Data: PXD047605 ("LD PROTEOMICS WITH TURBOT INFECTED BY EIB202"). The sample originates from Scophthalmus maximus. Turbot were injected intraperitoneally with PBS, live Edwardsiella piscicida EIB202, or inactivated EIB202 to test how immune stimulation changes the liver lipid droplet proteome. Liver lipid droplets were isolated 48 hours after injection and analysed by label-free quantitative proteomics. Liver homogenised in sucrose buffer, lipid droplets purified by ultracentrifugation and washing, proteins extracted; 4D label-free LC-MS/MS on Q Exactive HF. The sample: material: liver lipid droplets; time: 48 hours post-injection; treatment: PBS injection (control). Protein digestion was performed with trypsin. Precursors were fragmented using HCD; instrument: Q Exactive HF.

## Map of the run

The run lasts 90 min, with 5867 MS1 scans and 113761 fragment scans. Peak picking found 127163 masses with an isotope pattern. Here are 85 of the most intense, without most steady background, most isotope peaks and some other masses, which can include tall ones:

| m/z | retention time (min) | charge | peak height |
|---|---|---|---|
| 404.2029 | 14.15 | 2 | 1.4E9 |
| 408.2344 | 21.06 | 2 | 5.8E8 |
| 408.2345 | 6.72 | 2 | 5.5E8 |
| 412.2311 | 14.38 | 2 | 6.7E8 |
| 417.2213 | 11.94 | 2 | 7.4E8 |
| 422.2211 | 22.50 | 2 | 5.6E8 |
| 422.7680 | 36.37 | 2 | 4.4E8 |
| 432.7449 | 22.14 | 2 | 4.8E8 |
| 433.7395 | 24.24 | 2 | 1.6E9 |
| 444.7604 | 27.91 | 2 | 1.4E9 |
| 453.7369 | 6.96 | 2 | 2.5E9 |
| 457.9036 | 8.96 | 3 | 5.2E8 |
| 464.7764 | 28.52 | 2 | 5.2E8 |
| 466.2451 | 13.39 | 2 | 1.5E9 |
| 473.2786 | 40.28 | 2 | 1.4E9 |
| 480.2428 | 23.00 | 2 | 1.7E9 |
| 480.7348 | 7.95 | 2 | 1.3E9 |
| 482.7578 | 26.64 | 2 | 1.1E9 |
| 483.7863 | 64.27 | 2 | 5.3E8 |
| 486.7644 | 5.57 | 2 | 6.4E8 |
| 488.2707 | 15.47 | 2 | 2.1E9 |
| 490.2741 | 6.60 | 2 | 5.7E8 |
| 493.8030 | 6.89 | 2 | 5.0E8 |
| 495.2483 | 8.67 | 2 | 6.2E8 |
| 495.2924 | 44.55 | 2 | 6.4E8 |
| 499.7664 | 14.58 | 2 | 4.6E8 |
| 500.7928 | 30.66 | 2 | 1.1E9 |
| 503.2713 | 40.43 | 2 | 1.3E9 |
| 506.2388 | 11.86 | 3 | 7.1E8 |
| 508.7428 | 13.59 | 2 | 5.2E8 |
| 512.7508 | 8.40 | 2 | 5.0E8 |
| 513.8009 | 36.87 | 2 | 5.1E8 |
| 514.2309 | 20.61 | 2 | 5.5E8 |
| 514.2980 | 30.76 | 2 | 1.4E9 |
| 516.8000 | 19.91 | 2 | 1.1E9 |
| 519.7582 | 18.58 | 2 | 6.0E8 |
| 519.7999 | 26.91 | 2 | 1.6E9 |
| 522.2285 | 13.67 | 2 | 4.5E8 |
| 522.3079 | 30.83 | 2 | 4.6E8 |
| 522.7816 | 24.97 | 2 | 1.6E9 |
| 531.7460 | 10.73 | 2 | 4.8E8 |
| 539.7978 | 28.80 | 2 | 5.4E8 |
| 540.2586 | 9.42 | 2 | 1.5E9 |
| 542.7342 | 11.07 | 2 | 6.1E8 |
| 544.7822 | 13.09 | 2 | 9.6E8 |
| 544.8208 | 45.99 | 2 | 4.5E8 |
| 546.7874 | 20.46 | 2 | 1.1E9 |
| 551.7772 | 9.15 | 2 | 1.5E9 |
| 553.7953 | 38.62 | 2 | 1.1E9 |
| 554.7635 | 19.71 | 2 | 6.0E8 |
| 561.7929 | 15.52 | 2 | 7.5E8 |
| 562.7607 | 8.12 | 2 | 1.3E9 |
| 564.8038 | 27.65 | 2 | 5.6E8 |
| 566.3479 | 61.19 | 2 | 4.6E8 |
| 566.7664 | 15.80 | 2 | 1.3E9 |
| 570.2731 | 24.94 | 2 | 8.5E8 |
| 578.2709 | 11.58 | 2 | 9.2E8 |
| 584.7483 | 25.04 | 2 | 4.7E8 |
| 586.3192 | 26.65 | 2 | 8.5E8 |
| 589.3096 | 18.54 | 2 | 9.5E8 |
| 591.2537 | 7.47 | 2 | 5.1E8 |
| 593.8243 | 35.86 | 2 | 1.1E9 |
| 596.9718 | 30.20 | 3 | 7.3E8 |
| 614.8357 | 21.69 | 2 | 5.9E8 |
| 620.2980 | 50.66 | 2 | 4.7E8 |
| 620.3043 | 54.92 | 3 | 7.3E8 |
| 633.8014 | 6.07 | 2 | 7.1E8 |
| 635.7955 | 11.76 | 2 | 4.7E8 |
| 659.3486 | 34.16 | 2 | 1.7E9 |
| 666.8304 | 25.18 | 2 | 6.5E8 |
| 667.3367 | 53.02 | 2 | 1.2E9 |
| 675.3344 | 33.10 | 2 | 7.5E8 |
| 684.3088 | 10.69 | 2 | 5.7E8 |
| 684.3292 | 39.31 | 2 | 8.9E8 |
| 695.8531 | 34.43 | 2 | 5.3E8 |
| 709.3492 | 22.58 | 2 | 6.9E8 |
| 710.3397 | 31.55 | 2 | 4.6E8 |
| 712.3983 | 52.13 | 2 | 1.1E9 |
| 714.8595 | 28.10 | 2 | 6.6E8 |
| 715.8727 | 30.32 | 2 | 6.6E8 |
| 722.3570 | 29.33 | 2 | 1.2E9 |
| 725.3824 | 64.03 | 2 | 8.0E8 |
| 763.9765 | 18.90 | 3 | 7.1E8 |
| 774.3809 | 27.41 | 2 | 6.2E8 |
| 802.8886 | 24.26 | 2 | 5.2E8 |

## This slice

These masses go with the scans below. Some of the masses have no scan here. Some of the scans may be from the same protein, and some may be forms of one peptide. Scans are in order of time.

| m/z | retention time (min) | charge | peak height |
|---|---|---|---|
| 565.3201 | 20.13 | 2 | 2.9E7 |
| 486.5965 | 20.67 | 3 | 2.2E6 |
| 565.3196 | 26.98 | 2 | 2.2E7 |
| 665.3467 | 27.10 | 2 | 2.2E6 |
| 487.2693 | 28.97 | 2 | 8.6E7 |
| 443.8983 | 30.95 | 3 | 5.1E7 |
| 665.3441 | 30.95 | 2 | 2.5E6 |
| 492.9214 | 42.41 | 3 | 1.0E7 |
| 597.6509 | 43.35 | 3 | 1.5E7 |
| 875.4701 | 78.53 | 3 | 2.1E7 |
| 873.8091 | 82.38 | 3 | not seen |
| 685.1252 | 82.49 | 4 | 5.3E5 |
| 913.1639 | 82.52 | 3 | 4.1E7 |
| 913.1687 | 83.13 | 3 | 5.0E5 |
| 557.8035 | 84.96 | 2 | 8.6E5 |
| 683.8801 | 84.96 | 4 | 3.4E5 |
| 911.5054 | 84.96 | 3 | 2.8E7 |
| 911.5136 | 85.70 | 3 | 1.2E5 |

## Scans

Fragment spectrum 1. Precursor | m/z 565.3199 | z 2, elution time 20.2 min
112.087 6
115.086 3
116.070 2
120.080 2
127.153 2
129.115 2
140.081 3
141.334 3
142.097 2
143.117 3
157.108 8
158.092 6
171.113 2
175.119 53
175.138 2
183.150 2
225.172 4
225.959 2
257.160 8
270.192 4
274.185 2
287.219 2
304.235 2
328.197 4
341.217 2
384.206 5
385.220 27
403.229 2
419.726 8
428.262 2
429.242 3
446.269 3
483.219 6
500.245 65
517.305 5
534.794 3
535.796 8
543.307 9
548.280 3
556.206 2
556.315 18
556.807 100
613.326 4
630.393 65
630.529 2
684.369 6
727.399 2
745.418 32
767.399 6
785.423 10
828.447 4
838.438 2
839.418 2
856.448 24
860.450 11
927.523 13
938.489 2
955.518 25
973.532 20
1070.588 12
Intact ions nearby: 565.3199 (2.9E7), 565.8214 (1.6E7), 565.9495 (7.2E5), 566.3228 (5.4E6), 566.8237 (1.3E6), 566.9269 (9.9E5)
Marked peaks: y1 +R 175.119 | y2 +V 274.185 | y4 +TA 446.269 | y5 +A 517.305 | y6 +L 630.393 | y7 +D 745.418 | y8 +D 860.450 | y9 +L 973.532 | b2 +RL 270.192 | b3 +D 385.220 | b4 +D 500.245 | b5 +L 613.326 | b6 +A 684.369 | b7 +T 785.423 | b8 +A 856.448 | b9 +V 955.518 | y1-H2O 157.108 | y1-NH3 158.092 | y2-NH3 257.160 | y3-NH3 328.197 | y4-H2O 428.262 | y4-NH3 429.242 | y7-H2O 727.399 | b4-NH3 483.219 | b7-H2O 767.399 | b7-H2O²⁺ 384.206 | b8-H2O 838.438 | b8-NH3 839.418 | b8-H2O²⁺ 419.726 | b9-NH3 938.489 | a1 129.115 | a9 927.523 | precursor-H2O²⁺ 556.315 | precursor-NH3²⁺ 556.807 | internal AV-CO 143.117 | internal AV 171.113 | Imm-R-NH3 112.087
Peptide candidates:
* RLDDLATAVR, probability 0.99
From: a variant or close relative of Cytochrome c oxidase subunit 5A, mitochondrial (F2P81_004856, A0A6A4TFC3)

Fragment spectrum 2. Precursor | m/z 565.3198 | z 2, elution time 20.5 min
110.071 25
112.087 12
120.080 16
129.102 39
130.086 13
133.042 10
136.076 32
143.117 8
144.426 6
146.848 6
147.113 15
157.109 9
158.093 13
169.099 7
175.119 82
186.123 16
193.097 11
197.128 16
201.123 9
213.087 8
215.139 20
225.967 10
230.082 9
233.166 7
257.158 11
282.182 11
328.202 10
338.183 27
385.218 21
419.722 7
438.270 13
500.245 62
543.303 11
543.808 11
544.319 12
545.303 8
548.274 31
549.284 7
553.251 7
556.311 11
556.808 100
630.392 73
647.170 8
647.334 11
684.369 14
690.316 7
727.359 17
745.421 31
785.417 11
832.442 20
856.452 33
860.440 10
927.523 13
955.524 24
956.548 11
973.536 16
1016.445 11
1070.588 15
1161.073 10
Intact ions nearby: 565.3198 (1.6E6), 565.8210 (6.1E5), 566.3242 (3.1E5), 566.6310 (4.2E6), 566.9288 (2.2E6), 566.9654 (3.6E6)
Same precursor as scan 1 and at about the same time. The peaks in common include scan 1's b7, b8, b9, y1, y6, y7, y8 and y9.
Marked peaks: y1 +R 175.119 | y6 630.392 | y7 +D 745.421 | y8 +D 860.440 | y9 +L 973.536 | b3 +RLD 385.218 | b4 +D 500.245 | b6 +LA 684.369 | b7 +T 785.417 | b8 +A 856.452 | b9 +V 955.524 | y1-H2O 157.109 | y1-NH3 158.093 | y2-NH3 257.158 | y3-NH3 328.202 | b8-H2O²⁺ 419.722 | a9 927.523 | precursor-H2O²⁺ 556.311 | precursor-NH3²⁺ 556.808 | Imm-R-NH3 112.087
Peptide candidates:
* RLDDLATAVR, probability 0.99
From: a variant or close relative of Cytochrome c oxidase subunit 5A, mitochondrial (F2P81_004856, A0A6A4TFC3)

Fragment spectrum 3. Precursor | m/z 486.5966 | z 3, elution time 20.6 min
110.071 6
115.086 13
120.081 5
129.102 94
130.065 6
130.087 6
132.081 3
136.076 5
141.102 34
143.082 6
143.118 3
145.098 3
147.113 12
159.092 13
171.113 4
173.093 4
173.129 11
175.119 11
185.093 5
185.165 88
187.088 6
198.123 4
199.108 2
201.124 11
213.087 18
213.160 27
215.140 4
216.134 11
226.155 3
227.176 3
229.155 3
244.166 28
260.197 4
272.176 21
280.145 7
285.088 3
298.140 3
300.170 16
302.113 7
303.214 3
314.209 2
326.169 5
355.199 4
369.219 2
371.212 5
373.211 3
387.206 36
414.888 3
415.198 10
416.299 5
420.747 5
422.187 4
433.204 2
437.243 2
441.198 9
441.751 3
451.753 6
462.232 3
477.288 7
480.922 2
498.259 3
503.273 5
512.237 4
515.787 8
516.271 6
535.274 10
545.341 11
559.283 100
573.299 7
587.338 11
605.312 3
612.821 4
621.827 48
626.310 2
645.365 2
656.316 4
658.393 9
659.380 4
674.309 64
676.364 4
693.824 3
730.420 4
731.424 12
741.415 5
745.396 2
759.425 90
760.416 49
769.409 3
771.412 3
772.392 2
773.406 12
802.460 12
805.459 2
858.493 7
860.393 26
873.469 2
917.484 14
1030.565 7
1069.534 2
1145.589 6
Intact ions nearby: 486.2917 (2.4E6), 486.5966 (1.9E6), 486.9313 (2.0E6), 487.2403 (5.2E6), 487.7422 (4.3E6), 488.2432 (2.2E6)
Marked peaks: y1 +K 147.113 | y2 +R 303.214 | y3 +L 416.299 | y4 +E 545.341 | y5 +W 731.424 | y6 +A 802.460 | y7 +D 917.484 | y8 +I 1030.565 | y8²⁺ 515.787 | y9 +D 1145.589 | y9²⁺ 573.299 | y10²⁺ +P 621.827 | y10³⁺ 414.888 | b2 +SK 216.134 | b6 656.316 | y1-H2O 129.102 | y1-NH3 130.087 | y10-H2O²⁺ 612.821 | b2-H2O 198.123 | b2-NH3 199.108 | precursor-NH3³⁺ 480.922 | Imm-W 159.092
Peptide candidates:
* SKPDIDAWELRK, probability 0.99
From: Cytochrome c oxidase subunit 5A, mitochondrial (F2P81_004856, A0A6A4TFC3)

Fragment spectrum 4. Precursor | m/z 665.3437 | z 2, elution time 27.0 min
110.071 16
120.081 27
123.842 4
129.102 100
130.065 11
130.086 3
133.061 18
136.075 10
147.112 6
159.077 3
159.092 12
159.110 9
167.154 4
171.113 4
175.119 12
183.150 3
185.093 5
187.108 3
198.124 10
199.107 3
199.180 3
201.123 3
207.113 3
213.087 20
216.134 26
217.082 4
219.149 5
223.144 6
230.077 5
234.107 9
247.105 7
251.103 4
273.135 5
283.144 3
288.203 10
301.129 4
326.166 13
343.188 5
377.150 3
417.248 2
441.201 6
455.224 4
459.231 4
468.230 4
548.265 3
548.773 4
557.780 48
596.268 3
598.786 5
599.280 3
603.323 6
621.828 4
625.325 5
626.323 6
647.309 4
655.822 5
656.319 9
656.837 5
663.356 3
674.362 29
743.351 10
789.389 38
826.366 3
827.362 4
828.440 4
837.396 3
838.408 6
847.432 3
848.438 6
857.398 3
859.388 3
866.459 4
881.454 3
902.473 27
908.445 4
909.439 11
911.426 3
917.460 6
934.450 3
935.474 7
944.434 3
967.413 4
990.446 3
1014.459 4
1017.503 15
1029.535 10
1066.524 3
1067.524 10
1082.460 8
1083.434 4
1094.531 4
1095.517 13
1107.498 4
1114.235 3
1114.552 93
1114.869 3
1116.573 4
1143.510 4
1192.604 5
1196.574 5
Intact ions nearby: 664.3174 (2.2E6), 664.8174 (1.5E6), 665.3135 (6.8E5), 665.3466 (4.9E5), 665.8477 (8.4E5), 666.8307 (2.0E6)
Relative to scan 3, the neutral mass is about 128.10 Da lighter. The peaks in common include scan 3's b2 and b6. Moved by the same mass: that scan's y2 to 175.119 (y1 here), y3 to 288.203 (y2 here), y4 to 417.248 (y3 here), y5 to 603.323 (y4 here), y6 to 674.362 (y5 here).
Marked peaks: y1 +R 175.119 | y2 +L 288.203 | y3 +E 417.248 | y4 +W 603.323 | y5 +A 674.362 | y6 +D 789.389 | y7 +I 902.473 | y8 +D 1017.503 | y9 +P 1114.552 | y9²⁺ 557.780 | y10²⁺ +K 621.828 | b2 +SK 216.134 | b6 656.319 | y9-H2O²⁺ 548.773 | b2-H2O 198.124 | b2-NH3 199.107 | internal PDID 441.201 | Imm-W 159.092
Peptide candidates:
* SKPDIDAWELR, probability 0.99
From: Cytochrome c oxidase subunit 5A, mitochondrial (F2P81_004856, A0A6A4TFC3)

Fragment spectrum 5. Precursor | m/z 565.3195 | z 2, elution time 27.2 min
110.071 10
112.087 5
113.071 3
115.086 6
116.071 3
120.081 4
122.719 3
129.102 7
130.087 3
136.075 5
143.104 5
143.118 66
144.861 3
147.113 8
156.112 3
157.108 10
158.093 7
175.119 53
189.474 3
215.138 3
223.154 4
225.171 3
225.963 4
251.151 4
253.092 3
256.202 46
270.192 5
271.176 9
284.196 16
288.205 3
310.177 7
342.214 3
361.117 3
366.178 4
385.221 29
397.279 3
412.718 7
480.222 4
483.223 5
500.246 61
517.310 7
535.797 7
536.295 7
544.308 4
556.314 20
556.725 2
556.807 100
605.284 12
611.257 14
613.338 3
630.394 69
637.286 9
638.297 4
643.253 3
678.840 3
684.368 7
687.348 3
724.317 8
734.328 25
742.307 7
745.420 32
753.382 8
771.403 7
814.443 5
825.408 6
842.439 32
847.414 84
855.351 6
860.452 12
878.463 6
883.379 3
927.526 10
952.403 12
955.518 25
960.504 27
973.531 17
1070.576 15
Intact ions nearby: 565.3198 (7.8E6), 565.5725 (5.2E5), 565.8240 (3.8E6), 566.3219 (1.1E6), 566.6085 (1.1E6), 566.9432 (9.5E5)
Marked peaks: y1 +R 175.119 | y2 +I 288.205 | y5 +ASA 517.310 | y6 +L 630.394 | y7 +D 745.420 | y8 +D 860.452 | y9 +L 973.531 | b2 +RL 270.192 | b3 +D 385.221 | b4 +D 500.246 | b5 +L 613.338 | b6 +A 684.368 | b7 +S 771.403 | b8 +A 842.439 | b9 +I 955.518 | y1-H2O 157.108 | y1-NH3 158.093 | y2-NH3 271.176 | y3-NH3 342.214 | b4-NH3 483.223 | b7-H2O 753.382 | b8-NH3 825.408 | b8-H2O²⁺ 412.718 | a8 814.443 | a9 927.526 | precursor-H2O²⁺ 556.314 | precursor-NH3²⁺ 556.807 | Imm-R-NH3 112.087
Peptide candidates:
* RLDDLASAIR, probability 0.99
From: Cytochrome c oxidase subunit 5A, mitochondrial (F2P81_004856, A0A6A4TFC3)
Probably co-isolated: LHDNMMPMSPDDYK/3 at m/z 565.24, with y1 147.113 | b2 251.151 | y2 310.177 | b3 366.178 | b4 480.222 | y5 637.286 | y6 724.317 | b6 742.307 | y7 855.351 | y8 952.403

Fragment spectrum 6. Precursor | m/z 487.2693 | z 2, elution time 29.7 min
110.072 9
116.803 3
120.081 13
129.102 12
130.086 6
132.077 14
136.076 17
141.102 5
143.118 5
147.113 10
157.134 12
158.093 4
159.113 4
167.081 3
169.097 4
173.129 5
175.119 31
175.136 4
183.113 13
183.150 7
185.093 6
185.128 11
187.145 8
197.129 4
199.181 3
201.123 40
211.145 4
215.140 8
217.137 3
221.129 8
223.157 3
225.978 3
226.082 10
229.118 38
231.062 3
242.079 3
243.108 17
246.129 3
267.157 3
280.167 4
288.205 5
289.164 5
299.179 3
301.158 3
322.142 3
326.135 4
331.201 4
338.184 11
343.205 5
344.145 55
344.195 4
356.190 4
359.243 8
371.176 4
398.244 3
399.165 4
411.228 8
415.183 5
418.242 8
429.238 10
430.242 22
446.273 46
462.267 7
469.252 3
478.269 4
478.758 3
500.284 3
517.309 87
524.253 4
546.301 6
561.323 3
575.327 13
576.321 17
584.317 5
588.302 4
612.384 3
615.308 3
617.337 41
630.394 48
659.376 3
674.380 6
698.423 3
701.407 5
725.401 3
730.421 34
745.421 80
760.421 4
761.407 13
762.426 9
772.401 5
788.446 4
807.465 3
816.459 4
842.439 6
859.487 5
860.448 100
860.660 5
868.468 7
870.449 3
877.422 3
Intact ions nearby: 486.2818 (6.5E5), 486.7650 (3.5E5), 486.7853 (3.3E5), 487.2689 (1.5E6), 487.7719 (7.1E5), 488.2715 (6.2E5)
Against scan 5, the neutral mass is about 156.10 Da lighter. The peaks in common include scan 5's y1, y2, y5, y6, y7 and y8. Shifted by that mass: that scan's b3 to 229.118 (b2 here), b4 to 344.145 (b3 here).
Marked peaks: y1 +R 175.119 | y2 +I 288.205 | y3 +A 359.243 | y4 +S 446.273 | y5 +A 517.309 | y6 +L 630.394 | y7 +D 745.421 | y8 +D 860.448 | b2 +LD 229.118 | b3 +D 344.145 | y1-NH3 158.093 | y5-NH3 500.284 | y6-H2O 612.384 | y8-H2O 842.439 | b3-H2O 326.135 | a2 201.123 | precursor-H2O²⁺ 478.269 | precursor-NH3²⁺ 478.758 | internal LA-CO 157.134 | internal LA 185.128 | internal DD 231.062 | internal DDLA 415.183
Peptide candidates:
* LDDLASAIR, probability 0.99
From: Cytochrome c oxidase subunit 5A, mitochondrial (F2P81_004856, A0A6A4TFC3)

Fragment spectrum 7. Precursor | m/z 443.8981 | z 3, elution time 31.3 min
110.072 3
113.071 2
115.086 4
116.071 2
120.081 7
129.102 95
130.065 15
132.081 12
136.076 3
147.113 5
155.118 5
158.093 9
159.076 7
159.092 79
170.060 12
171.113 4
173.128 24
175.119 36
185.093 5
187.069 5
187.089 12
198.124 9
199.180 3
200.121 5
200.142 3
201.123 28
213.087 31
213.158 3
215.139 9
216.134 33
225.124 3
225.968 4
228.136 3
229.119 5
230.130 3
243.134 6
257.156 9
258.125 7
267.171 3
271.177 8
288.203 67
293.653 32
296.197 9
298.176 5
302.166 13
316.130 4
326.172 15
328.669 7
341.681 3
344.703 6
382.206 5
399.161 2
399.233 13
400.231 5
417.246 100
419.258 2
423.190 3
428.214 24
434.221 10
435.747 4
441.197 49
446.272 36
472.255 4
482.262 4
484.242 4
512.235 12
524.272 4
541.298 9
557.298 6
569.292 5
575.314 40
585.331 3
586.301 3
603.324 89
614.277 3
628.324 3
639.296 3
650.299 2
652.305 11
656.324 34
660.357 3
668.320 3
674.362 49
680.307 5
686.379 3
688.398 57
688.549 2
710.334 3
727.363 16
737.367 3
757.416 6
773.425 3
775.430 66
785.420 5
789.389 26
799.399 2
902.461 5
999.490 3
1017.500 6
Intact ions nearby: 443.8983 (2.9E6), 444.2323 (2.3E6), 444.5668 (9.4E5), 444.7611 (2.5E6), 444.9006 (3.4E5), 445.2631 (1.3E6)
The same neutral mass as scan 4, at another charge, but 4 min later. Recurring here: scan 4's b6, y1, y2, y3, y4, y5, y6 and y8.
Marked peaks: y1 +R 175.119 | y2 +L 288.203 | y3 +E 417.246 | y4 +W 603.324 | y4²⁺ 302.166 | y5 +A 674.362 | y6 +D 789.389 | y8 +DI 1017.500 | b2 +SK 216.134 | b4 +PD 428.214 | b5 +I 541.298 | b6 +D 656.324 | b6²⁺ 328.669 | b7 +A 727.363 | y1-NH3 158.093 | y2-NH3 271.177 | y3-H2O 399.233 | y3-H2O²⁺ 200.121 | y4-NH3 586.301 | y4-NH3²⁺ 293.653 | y8-H2O 999.490 | b2-H2O 198.124 | b5-NH3 524.272 | b6-NH3 639.296 | b7-NH3 710.334 | internal PD-CO 185.093 | internal DI-CO 201.123 | internal PD 213.087 | internal EL-CO 215.139 | internal EL-H2O 225.124 | internal DI 229.119 | internal AW-CO 230.130 | internal EL 243.134 | internal AW 258.125 | internal WE 316.130 | internal PDI 326.172 | internal PDID 441.197 | internal PDIDA 512.235 | Imm-W 159.092
Peptide candidates:
* SKPDIDAWELR, probability 0.95
From: Cytochrome c oxidase subunit 5A, mitochondrial (F2P81_004856, A0A6A4TFC3)

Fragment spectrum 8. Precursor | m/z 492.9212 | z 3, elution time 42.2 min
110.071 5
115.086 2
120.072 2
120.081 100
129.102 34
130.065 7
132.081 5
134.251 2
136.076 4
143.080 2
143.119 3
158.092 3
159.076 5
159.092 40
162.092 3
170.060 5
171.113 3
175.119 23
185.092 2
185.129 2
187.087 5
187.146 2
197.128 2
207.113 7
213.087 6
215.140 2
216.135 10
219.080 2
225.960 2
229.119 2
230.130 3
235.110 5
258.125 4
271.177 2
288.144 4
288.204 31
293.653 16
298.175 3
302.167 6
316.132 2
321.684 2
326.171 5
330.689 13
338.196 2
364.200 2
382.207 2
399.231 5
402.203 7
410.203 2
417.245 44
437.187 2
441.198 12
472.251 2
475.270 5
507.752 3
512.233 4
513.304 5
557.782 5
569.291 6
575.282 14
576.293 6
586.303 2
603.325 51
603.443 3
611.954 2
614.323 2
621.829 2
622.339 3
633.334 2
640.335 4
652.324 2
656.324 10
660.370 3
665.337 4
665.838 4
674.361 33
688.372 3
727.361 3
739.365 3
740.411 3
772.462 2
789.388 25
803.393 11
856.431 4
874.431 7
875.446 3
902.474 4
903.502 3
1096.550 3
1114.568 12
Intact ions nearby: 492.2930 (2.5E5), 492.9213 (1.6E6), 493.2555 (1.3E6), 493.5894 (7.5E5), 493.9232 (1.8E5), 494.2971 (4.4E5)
Against scan 4, the neutral mass is about 147.07 Da heavier. Shared peaks include that scan's y2, y3, y4, y5, y6, y7, y9²⁺ and y10²⁺. Moved by the same mass: scan 4's b6 to 803.393 (b7 here).
Marked peaks: y1 +R 175.119 | y2 +L 288.204 | y3 +E 417.245 | y4 +W 603.325 | y4²⁺ 302.167 | y5 +A 674.361 | y6 +D 789.388 | y7 +I 902.474 | y9²⁺ +PD 557.782 | y10²⁺ +K 621.829 | y11²⁺ +S 665.337 | b2 +FS 235.110 | b5 +KPD 575.282 | b5²⁺ 288.144 | b6 +I 688.372 | b7 +D 803.393 | b7²⁺ 402.203 | b8 +A 874.431 | y1-NH3 158.092 | y2-NH3 271.177 | y3-H2O 399.231 | y4-NH3 586.303 | y4-NH3²⁺ 293.653 | y9-H2O 1096.550 | a2 207.113 | a6 660.370 | internal PD-CO 185.092 | internal PD 213.087 | internal SK 216.135 | internal DI 229.119 | internal AW-CO 230.130 | internal AW 258.125 | internal WE 316.132 | internal PDI 326.171 | internal PDID 441.198 | internal PDIDA 512.233 | Imm-F 120.081 | Imm-W 159.092 | y11²⁺ M+1 665.838
Peptide candidates:
* FSKPDIDAWELR, probability 0.99
From: Cytochrome c oxidase subunit 5A, mitochondrial (F2P81_004856, A0A6A4TFC3)

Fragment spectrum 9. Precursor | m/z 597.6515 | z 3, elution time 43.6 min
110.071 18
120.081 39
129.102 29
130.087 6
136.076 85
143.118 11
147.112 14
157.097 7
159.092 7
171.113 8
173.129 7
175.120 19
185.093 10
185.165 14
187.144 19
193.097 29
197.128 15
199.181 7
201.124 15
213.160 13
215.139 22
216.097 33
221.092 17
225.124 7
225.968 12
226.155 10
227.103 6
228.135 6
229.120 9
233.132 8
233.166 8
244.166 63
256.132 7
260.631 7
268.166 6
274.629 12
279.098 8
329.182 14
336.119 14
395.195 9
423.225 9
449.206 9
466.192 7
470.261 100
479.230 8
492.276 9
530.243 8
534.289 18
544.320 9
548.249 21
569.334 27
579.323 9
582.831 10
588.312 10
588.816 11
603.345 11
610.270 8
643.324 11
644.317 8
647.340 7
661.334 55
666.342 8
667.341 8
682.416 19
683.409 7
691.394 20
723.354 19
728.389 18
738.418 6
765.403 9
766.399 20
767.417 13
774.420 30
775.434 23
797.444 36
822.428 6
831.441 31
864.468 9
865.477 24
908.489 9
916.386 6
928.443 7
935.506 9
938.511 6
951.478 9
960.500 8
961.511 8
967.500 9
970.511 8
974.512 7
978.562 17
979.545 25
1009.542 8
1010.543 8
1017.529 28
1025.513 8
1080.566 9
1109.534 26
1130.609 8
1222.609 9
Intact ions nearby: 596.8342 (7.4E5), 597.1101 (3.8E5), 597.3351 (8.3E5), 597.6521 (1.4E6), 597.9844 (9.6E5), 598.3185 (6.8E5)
Marked peaks: y1 +K 147.112 | y2 +P 244.166 | y4 +PE 470.261 | y5 +V 569.334 | y6 +L 682.416 | y7 +D 797.444 | y8 +Y 960.500 | y9 +G 1017.529 | y10 +I 1130.609 | b5 548.249 | b5²⁺ 274.629 | b6 +L 661.334 | b7 +I 774.420 | b8 +G 831.441 | b10 +YD 1109.534 | b11 +L 1222.609 | y1-H2O 129.102 | y1-NH3 130.087 | y2-H2O 226.155 | b5-H2O 530.243 | b6-H2O 643.324 | b6-NH3 644.317 | internal NTL 329.182 | internal GYD 336.119 | internal VPEP 423.225 | internal IGYD 449.206 | Imm-Y 136.076 | y8 M+1 961.511
Peptide candidates:
* KGM(ox)NTLIGYDLVPEPK, probability 0.99
From: Cytochrome c oxidase subunit 5A, mitochondrial (F2P81_004856, A0A6A4TFC3)

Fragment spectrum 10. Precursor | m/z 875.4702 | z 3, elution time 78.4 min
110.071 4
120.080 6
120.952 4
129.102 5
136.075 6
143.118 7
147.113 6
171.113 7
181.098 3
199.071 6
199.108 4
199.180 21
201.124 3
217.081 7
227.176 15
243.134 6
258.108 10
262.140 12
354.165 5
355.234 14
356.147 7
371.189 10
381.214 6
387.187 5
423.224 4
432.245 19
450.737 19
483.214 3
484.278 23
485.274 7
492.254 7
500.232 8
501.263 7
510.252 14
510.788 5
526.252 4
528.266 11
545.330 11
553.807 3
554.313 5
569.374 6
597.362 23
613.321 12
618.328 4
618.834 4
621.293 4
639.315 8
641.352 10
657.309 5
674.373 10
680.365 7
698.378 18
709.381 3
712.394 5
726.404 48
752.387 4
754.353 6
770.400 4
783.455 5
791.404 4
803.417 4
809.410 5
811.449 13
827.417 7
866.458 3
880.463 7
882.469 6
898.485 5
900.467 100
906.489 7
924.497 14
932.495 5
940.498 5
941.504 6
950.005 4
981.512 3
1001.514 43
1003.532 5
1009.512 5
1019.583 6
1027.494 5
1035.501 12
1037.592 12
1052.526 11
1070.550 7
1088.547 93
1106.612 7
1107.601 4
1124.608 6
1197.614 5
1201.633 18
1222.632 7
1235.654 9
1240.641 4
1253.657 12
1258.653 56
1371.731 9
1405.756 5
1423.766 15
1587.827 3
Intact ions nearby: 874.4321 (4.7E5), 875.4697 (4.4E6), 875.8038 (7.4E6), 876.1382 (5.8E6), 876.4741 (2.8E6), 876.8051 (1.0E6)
Marked peaks: y1 +K 147.113 | y2 +D 262.140 | y4 +GI 432.245 | y5 +L 545.330 | y6 +E 674.373 | y7 +E 803.417 | y8 +P 900.467 | y8²⁺ 450.737 | y9 +T 1001.514 | y9²⁺ 501.263 | y10 +S 1088.547 | y11 +I 1201.633 | y12 +G 1258.653 | y13 +L 1371.731 | y15 +SE 1587.827 | y18²⁺ +PTL 950.005 | b2 +LI 227.176 | b3 +Q 355.234 | b4 +E 484.278 | b5 +L 597.362 | b6 +E 726.404 | b8 +PT 924.497 | b9 +L 1037.592 | b10 +S 1124.608 | b11 +E 1253.657 | b13 +LG 1423.766 | y1-H2O 129.102 | y9-H2O²⁺ 492.254 | y12-H2O 1240.641 | b6-NH3 709.381 | b8-H2O 906.489 | b9-H2O 1019.583 | b10-H2O 1106.612 | b10-NH3 1107.601 | b11-H2O 1235.654 | b13-H2O 1405.756 | a2 199.180 | internal LG-CO 143.118 | internal LG 171.113 | internal PT-H2O 181.098 | internal SE-H2O 199.071 | internal PT 199.108 | internal LS 201.124 | internal SE 217.081 | internal EL 243.134 | internal QE 258.108 | internal PEE 356.147 | internal IQE 371.189 | internal SELG 387.187 | internal QELE 500.232 | internal PEELG 526.252 | internal PTLSE 528.266 | internal PTLSEL 641.352
Peptide candidates:
* LIQELEPTLSELGISTPEELGIDK, probability 0.99
From: Cytochrome c oxidase subunit 5A, mitochondrial (F2P81_004856, A0A6A4TFC3)

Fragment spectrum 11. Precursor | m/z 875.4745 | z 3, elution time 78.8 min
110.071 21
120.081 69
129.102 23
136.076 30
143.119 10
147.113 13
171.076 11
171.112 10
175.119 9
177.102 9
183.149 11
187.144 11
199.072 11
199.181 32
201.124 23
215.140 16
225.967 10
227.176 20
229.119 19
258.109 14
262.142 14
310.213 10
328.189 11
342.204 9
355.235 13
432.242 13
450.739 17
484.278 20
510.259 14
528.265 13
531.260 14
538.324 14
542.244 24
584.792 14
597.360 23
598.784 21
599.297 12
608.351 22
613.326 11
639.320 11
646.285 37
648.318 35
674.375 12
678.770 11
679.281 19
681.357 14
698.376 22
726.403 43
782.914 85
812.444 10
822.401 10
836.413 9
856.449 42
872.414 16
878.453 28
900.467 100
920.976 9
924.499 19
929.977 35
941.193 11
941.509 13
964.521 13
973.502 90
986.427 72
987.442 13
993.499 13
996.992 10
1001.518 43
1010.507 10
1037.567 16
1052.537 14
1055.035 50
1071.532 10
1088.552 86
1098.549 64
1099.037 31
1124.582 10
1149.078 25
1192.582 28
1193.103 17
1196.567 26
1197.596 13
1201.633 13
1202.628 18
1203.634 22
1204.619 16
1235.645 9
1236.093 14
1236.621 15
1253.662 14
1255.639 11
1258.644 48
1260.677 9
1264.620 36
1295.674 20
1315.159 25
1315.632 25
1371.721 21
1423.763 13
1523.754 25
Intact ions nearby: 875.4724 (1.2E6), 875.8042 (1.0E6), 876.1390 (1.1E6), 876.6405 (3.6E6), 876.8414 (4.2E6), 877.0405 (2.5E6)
Same precursor as scan 10 and at about the same time. Recurring here: that scan's y6, y8, y8²⁺, y9, y10, y11, y12 and y13.
Marked peaks: y1 +K 147.113 | y2 +D 262.142 | y4 +GI 432.242 | y6 +EL 674.375 | y8 +PE 900.467 | y8²⁺ 450.739 | y9 +T 1001.518 | y10 +S 1088.552 | y11 +I 1201.633 | y12 +G 1258.644 | y13 +L 1371.721 | b2 +LI 227.176 | b3 +Q 355.235 | b4 +E 484.278 | b5 +L 597.360 | b6 +E 726.403 | b8 +PT 924.499 | b9 +L 1037.567 | b11 +SE 1253.662 | b13 +LG 1423.763 | y1-H2O 129.102 | y10-NH3 1071.532 | b11-H2O 1235.645 | b11-NH3 1236.621 | a2 199.181 | internal PTLSE 528.265 | y11 M+1 1202.628 | y11 M+2 1203.634
Peptide candidates:
* LIQELEPTLSELGISTPEELGIDK, probability 0.99
From: Cytochrome c oxidase subunit 5A, mitochondrial (F2P81_004856, A0A6A4TFC3)

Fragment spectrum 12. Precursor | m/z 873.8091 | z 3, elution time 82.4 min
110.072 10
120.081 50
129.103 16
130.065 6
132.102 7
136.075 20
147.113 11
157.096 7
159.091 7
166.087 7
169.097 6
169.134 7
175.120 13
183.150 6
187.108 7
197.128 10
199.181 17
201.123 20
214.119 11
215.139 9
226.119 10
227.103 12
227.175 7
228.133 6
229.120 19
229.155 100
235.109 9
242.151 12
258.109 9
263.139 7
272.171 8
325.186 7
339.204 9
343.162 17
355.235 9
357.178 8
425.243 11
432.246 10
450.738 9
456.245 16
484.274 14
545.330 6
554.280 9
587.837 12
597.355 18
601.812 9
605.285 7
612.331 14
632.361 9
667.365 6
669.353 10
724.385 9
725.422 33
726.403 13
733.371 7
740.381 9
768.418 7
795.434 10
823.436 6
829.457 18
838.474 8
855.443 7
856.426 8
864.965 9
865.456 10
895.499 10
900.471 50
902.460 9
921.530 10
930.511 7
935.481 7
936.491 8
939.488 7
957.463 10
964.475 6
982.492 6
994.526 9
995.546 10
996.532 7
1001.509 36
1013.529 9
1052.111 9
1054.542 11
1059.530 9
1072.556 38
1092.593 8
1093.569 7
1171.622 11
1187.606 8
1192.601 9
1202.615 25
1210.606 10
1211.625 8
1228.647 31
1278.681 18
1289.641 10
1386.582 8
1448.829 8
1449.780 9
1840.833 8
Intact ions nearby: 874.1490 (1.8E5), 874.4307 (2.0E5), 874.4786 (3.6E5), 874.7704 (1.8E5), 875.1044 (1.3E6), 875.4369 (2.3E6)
Marked peaks: y1 +K 147.113 | y4 +GID 432.246 | y5 +L 545.330 | y8 +PEE 900.471 | y8²⁺ 450.738 | y9 +T 1001.509 | y10 +A 1072.556 | y11 +V 1171.622 | y12 +G 1228.647 | b2 +LI 227.175 | b3 +Q 355.235 | b4 +E 484.274 | b5 +L 597.355 | b6 +Q 725.422 | b8 +PV 921.530 | b11 +LDE 1278.681 | y1-H2O 129.103 | y10-H2O 1054.542 | y12-NH3 1211.625 | y18-NH3²⁺ 939.488 | a2 199.181 | internal GVA 228.133 | internal QPV 325.186 | internal LQP 339.204 | internal PVLD 425.243 | internal PVLDE 554.280 | internal PVLDEL 667.365
Peptide candidates:
* LIQELQPVLDELGVATPEELGIDK, probability 0.99
From: a variant or close relative of Cytochrome c oxidase subunit 5A, mitochondrial (F2P81_004856, A0A6A4TFC3)

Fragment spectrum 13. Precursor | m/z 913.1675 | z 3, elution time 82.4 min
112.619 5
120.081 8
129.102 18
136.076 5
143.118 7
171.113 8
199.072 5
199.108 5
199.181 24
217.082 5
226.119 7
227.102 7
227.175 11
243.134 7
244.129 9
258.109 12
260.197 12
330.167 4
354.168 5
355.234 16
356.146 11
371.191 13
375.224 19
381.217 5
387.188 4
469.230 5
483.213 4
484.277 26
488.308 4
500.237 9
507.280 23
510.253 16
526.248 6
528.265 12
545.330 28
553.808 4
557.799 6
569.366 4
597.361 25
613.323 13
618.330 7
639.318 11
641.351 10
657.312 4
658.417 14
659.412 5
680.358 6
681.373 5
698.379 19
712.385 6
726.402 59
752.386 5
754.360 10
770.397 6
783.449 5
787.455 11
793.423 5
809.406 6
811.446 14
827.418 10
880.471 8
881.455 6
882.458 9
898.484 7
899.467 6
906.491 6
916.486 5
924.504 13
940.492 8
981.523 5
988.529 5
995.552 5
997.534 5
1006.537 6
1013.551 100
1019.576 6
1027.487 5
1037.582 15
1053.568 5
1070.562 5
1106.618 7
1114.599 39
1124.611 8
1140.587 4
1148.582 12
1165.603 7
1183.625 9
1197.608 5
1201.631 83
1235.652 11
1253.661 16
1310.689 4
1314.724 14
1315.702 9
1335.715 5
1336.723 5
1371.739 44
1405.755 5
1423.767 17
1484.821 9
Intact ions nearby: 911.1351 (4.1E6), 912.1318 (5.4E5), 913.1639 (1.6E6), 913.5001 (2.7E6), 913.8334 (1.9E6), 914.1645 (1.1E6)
Against scan 11, this peptide measures about 113.08 Da heavier. Shared peaks include scan 11's b3, b4, b5, b6, b8, b9, b11 and b13. Shifted by that mass: scan 11's y1 to 260.197 (y2 here), y2 to 375.224 (y3 here), y4 to 545.330 (y5 here), y6 to 787.455 (y7 here), y8 to 1013.551 (y9 here).
Marked peaks: y2 +KL 260.197 | y3 +D 375.224 | y4 +I 488.308 | y5 +G 545.330 | y6 +L 658.417 | y7 +E 787.455 | y9 +PE 1013.551 | y9²⁺ 507.280 | y10 +T 1114.599 | y10²⁺ 557.799 | y11 +S 1201.631 | y12 +I 1314.724 | y13 +G 1371.739 | y14 +L 1484.821 | y19²⁺ 1006.537 | b2 +LI 227.175 | b3 +Q 355.234 | b4 +E 484.277 | b5 +L 597.361 | b6 +E 726.402 | b8 +PT 924.504 | b9 +L 1037.582 | b10 +S 1124.611 | b11 +E 1253.661 | b13 +LG 1423.767 | y8-H2O 898.484 | y8-NH3 899.467 | y11-H2O 1183.625 | y19-H2O²⁺ 997.534 | b8-H2O 906.491 | b9-H2O 1019.576 | b10-H2O 1106.618 | b11-H2O 1235.652 | b13-H2O 1405.755 | a2 199.181 | a5 569.366 | internal LG-CO 143.118 | internal LG 171.113 | internal SE-H2O 199.072 | internal PT 199.108 | internal SE 217.082 | internal EP 227.102 | internal EL 243.134 | internal DK 244.129 | internal QE 258.109 | internal LSE 330.167 | internal PEE 356.146 | internal IQE 371.191 | internal SELG 387.188 | internal ELEP 469.230 | internal QELE 500.237 | internal PEELG 526.248 | internal PTLSE 528.265 | internal PTLSEL 641.351
Peptide candidates:
* LIQELEPTLSELGISTPEELGIDKL, probability 0.99
From: Cytochrome c oxidase subunit 5A, mitochondrial (F2P81_004856, A0A6A4TFC3)

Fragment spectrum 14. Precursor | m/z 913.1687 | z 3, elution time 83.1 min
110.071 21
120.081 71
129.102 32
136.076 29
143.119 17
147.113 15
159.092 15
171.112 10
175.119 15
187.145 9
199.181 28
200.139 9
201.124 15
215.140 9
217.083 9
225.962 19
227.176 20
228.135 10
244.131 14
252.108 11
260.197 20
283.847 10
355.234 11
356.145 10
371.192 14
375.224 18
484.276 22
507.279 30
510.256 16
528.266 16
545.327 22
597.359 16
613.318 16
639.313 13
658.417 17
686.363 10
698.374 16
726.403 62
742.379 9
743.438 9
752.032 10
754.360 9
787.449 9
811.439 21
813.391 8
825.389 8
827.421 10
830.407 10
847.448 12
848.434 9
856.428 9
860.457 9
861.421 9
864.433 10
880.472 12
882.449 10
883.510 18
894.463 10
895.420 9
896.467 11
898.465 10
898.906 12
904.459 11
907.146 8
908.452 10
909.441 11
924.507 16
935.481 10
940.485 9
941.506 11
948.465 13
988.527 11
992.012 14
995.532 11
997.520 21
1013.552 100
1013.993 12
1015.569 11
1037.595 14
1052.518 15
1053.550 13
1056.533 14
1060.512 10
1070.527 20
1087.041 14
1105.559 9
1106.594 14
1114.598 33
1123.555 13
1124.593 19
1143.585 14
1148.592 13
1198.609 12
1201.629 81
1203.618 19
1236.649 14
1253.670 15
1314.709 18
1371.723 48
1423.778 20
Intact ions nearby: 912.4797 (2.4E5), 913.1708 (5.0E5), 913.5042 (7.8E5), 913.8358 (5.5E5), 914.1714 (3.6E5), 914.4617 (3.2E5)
Same precursor as scan 13. The peaks in common include that scan's y6, y7, y9, y9²⁺, y10, y11, y12 and y13.
Marked peaks: y2 +KL 260.197 | y3 +D 375.224 | y5 +GI 545.327 | y6 +L 658.417 | y7 +E 787.449 | y9 +PE 1013.552 | y9²⁺ 507.279 | y10 +T 1114.598 | y11 +S 1201.629 | y12 +I 1314.709 | y13 +G 1371.723 | y13²⁺ 686.363 | b2 +LI 227.176 | b3 +Q 355.234 | b4 +E 484.276 | b5 +L 597.359 | b6 +E 726.403 | b8 +PT 924.507 | b9 +L 1037.595 | b11 +SE 1253.670 | b13 +LG 1423.778 | y9-H2O 995.532 | y19-H2O²⁺ 997.520 | b10-H2O 1106.594 | b11-NH3 1236.649 | a2 199.181 | precursor-H2O³⁺ 907.146 | internal LG-CO 143.119 | internal LG 171.112 | internal TL-CO 187.145 | internal LS 201.124 | internal TL 215.140 | internal SE 217.083 | internal DK 244.131 | internal PEE 356.145 | internal IQE 371.192 | internal PTLSE 528.266
Peptide candidates:
* LIQELEPTLSELGISTPEELGIDKL, probability 0.99
From: Cytochrome c oxidase subunit 5A, mitochondrial (F2P81_004856, A0A6A4TFC3)

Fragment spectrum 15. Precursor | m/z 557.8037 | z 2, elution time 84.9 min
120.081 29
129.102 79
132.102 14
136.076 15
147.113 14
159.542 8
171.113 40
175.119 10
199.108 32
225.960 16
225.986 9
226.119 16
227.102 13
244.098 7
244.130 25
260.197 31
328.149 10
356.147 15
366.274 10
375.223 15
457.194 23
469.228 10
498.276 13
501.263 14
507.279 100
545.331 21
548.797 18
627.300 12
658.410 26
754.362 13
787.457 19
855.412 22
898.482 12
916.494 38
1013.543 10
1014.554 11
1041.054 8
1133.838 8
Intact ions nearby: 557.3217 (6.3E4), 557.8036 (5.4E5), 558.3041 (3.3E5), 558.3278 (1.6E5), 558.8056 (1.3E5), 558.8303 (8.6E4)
Against scan 13, the neutral mass is about 1622.89 Da lighter. Recurring here: that scan's y2, y3, y5, y6, y7, y9 and y9²⁺.
Marked peaks: y1 +L 132.102 | y2 +K 260.197 | y3 +D 375.223 | y5 +GI 545.331 | y6 +L 658.410 | y7 +E 787.457 | y8 +E 916.494 | y9 +P 1013.543 | y9²⁺ 507.279 | b2 +TP 199.108 | b3 +E 328.149 | b4 +E 457.194 | b6 +LG 627.300 | b8 +ID 855.412 | y8-H2O 898.482 | y9-H2O²⁺ 498.276 | a2 171.113 | precursor-H2O²⁺ 548.797 | internal PE 227.102 | internal DK 244.130 | internal PEE 356.147 | internal PEEL 469.228 | y9 M+1 1014.554
Peptide candidates:
* TPEELGIDKL, probability 0.99
From: Cytochrome c oxidase subunit 5A, mitochondrial (F2P81_004856, A0A6A4TFC3)

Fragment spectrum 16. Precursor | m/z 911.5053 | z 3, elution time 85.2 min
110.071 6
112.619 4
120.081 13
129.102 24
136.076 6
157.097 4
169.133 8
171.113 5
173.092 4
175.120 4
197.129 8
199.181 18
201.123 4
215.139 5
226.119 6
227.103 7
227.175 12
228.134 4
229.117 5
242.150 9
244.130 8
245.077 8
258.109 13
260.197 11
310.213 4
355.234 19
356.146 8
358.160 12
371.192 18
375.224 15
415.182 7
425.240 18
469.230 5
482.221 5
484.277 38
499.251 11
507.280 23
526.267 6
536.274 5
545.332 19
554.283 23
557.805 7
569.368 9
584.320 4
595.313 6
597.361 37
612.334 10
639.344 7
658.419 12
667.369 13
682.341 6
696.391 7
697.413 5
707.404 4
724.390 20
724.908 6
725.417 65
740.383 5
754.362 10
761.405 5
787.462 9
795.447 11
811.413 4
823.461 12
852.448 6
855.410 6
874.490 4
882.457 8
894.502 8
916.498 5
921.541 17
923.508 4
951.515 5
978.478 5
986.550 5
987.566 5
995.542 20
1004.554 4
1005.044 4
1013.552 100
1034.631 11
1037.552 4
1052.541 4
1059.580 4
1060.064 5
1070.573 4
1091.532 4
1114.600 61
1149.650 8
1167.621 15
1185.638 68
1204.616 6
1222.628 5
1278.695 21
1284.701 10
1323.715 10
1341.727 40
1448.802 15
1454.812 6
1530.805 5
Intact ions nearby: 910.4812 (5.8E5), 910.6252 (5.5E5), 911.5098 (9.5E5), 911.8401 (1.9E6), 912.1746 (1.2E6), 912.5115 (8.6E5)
Against scan 12, this peptide measures about 113.09 Da heavier. Shared peaks include scan 12's b2, b3, b4, b5, b6, b8 and b11. Moved by the same mass, divided by the ion's charge: scan 12's y1 to 260.197 (y2 here), y4 to 545.332 (y5 here), y5 to 658.419 (y6 here), y8 to 1013.552 (y9 here), y8²⁺ to 507.280 (y9²⁺ here).
Marked peaks: y2 +KL 260.197 | y3 +D 375.224 | y5 +GI 545.332 | y6 +L 658.419 | y7 +E 787.462 | y8 +E 916.498 | y9 +P 1013.552 | y9²⁺ 507.280 | y10 +T 1114.600 | y10²⁺ 557.805 | y11 +A 1185.638 | y12 +V 1284.701 | y13 +G 1341.727 | y14 +L 1454.812 | y19²⁺ 1004.554 | b2 +LI 227.175 | b3 +Q 355.234 | b4 +E 484.277 | b5 +L 597.361 | b6 +Q 725.417 | b8 +PV 921.541 | b9 +L 1034.631 | b10 +D 1149.650 | b11 +E 1278.695 | b13 +LG 1448.802 | y9-H2O 995.542 | y11-H2O 1167.621 | y11-H2O²⁺ 584.320 | y13-H2O 1323.715 | y20-H2O²⁺ 1059.580 | y20-NH3²⁺ 1060.064 | b6-H2O 707.404 | a2 199.181 | a5 569.368 | internal GV-CO 129.102 | internal GV 157.097 | internal PV-CO 169.133 | internal LG 171.113 | internal AT 173.092 | internal PV 197.129 | internal LD-CO 201.123 | internal QP 226.119 | internal PE 227.103 | internal GVA 228.134 | internal LD 229.117 | internal IQ 242.150 | internal DK 244.130 | internal DE 245.077 | internal QE 258.109 | internal PVL 310.213 | internal PEE 356.146 | internal LDE 358.160 | internal IQE 371.192 | internal DELG 415.182 | internal PVLD 425.240 | internal PEEL 469.230 | internal QELQ 499.251 | internal PVLDE 554.283 | internal PVLDEL 667.369
Peptide candidates:
* LIQELQPVLDELGVATPEELGIDKL, probability 0.99
From: a variant or close relative of Cytochrome c oxidase subunit 5A, mitochondrial (F2P81_004856, A0A6A4TFC3)

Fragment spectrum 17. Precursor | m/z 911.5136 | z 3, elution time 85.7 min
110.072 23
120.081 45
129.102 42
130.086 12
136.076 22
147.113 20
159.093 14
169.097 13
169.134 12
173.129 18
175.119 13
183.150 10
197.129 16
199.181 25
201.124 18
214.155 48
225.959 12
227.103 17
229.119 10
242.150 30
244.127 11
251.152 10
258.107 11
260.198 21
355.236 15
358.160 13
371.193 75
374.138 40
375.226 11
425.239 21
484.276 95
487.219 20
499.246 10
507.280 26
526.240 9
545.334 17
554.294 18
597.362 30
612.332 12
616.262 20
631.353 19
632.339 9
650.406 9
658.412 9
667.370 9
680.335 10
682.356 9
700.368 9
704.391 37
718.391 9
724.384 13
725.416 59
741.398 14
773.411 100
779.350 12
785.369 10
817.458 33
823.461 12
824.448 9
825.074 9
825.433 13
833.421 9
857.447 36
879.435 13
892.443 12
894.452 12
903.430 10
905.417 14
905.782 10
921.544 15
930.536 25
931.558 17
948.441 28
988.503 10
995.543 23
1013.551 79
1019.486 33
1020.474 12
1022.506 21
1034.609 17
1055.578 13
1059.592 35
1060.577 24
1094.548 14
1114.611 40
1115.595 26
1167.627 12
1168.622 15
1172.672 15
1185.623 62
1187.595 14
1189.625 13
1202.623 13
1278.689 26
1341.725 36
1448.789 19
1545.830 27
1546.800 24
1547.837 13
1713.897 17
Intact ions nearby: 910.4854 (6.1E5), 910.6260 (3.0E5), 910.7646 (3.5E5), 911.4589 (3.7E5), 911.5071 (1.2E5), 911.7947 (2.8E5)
The same precursor as scan 16 and at about the same time. Recurring here: scan 16's y3, y5, y6, y9, y9²⁺, y10, y11 and y13.
Marked peaks: y2 +KL 260.198 | y3 +D 375.226 | y5 +GI 545.334 | y6 +L 658.412 | y9 +PEE 1013.551 | y9²⁺ 507.280 | y10 +T 1114.611 | y11 +A 1185.623 | y13 +GV 1341.725 | y22²⁺ 1189.625 | b3 +LIQ 355.236 | b4 +E 484.276 | b5 +L 597.362 | b6 +Q 725.416 | b8 +PV 921.544 | b9 +L 1034.609 | b11 +DE 1278.689 | b13 +LG 1448.789 | b14 +V 1547.837 | y9-H2O 995.543 | y11-H2O 1167.627 | y11-NH3 1168.622 | a2 199.181 | internal LDE 358.160 | internal IQE 371.193 | internal PVLD 425.239 | internal PVLDEL 667.370
Peptide candidates:
* LIQELQPVLDELGVATPEELGIDKL, probability 0.90
From: a variant or close relative of Cytochrome c oxidase subunit 5A, mitochondrial (F2P81_004856, A0A6A4TFC3)

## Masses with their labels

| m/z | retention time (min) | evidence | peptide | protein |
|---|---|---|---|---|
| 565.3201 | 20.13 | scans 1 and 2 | RLDDLATAVR | a variant or close relative of Cytochrome c oxidase subunit 5A, mitochondrial (A0A6A4TFC3) |
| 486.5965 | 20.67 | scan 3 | SKPDIDAWELRK | Cytochrome c oxidase subunit 5A, mitochondrial (A0A6A4TFC3) |
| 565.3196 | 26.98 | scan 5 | RLDDLASAIR | Cytochrome c oxidase subunit 5A, mitochondrial (A0A6A4TFC3) |
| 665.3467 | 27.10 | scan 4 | SKPDIDAWELR | Cytochrome c oxidase subunit 5A, mitochondrial (A0A6A4TFC3) |
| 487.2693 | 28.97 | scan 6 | LDDLASAIR | Cytochrome c oxidase subunit 5A, mitochondrial (A0A6A4TFC3) |
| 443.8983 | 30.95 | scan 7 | SKPDIDAWELR | Cytochrome c oxidase subunit 5A, mitochondrial (A0A6A4TFC3) |
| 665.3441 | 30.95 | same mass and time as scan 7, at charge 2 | SKPDIDAWELR | Cytochrome c oxidase subunit 5A, mitochondrial (A0A6A4TFC3) |
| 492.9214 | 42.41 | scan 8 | FSKPDIDAWELR | Cytochrome c oxidase subunit 5A, mitochondrial (A0A6A4TFC3) |
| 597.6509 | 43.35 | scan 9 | KGM(ox)NTLIGYDLVPEPK | Cytochrome c oxidase subunit 5A, mitochondrial (A0A6A4TFC3) |
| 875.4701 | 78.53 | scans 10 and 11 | LIQELEPTLSELGISTPEELGIDK | Cytochrome c oxidase subunit 5A, mitochondrial (A0A6A4TFC3) |
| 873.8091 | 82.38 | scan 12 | LIQELQPVLDELGVATPEELGIDK | a variant or close relative of Cytochrome c oxidase subunit 5A, mitochondrial (A0A6A4TFC3) |
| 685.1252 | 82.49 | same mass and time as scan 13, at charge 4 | LIQELEPTLSELGISTPEELGIDKL | Cytochrome c oxidase subunit 5A, mitochondrial (A0A6A4TFC3) |
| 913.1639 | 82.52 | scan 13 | LIQELEPTLSELGISTPEELGIDKL | Cytochrome c oxidase subunit 5A, mitochondrial (A0A6A4TFC3) |
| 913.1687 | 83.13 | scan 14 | LIQELEPTLSELGISTPEELGIDKL | Cytochrome c oxidase subunit 5A, mitochondrial (A0A6A4TFC3) |
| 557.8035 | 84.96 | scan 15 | TPEELGIDKL | Cytochrome c oxidase subunit 5A, mitochondrial (A0A6A4TFC3) |
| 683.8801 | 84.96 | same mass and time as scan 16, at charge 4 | LIQELQPVLDELGVATPEELGIDKL | a variant or close relative of Cytochrome c oxidase subunit 5A, mitochondrial (A0A6A4TFC3) |
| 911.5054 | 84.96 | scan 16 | LIQELQPVLDELGVATPEELGIDKL | a variant or close relative of Cytochrome c oxidase subunit 5A, mitochondrial (A0A6A4TFC3) |
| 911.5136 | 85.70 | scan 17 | LIQELQPVLDELGVATPEELGIDKL | a variant or close relative of Cytochrome c oxidase subunit 5A, mitochondrial (A0A6A4TFC3) |

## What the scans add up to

- Scans 1, 2, 3, 4, 5, 6, 7, 8, 9, 10, 11, 12, 13, 14, 15, 16 and 17: 12 peptides of Cytochrome c oxidase subunit 5A, mitochondrial (F2P81_004856, A0A6A4TFC3) or of its close relatives.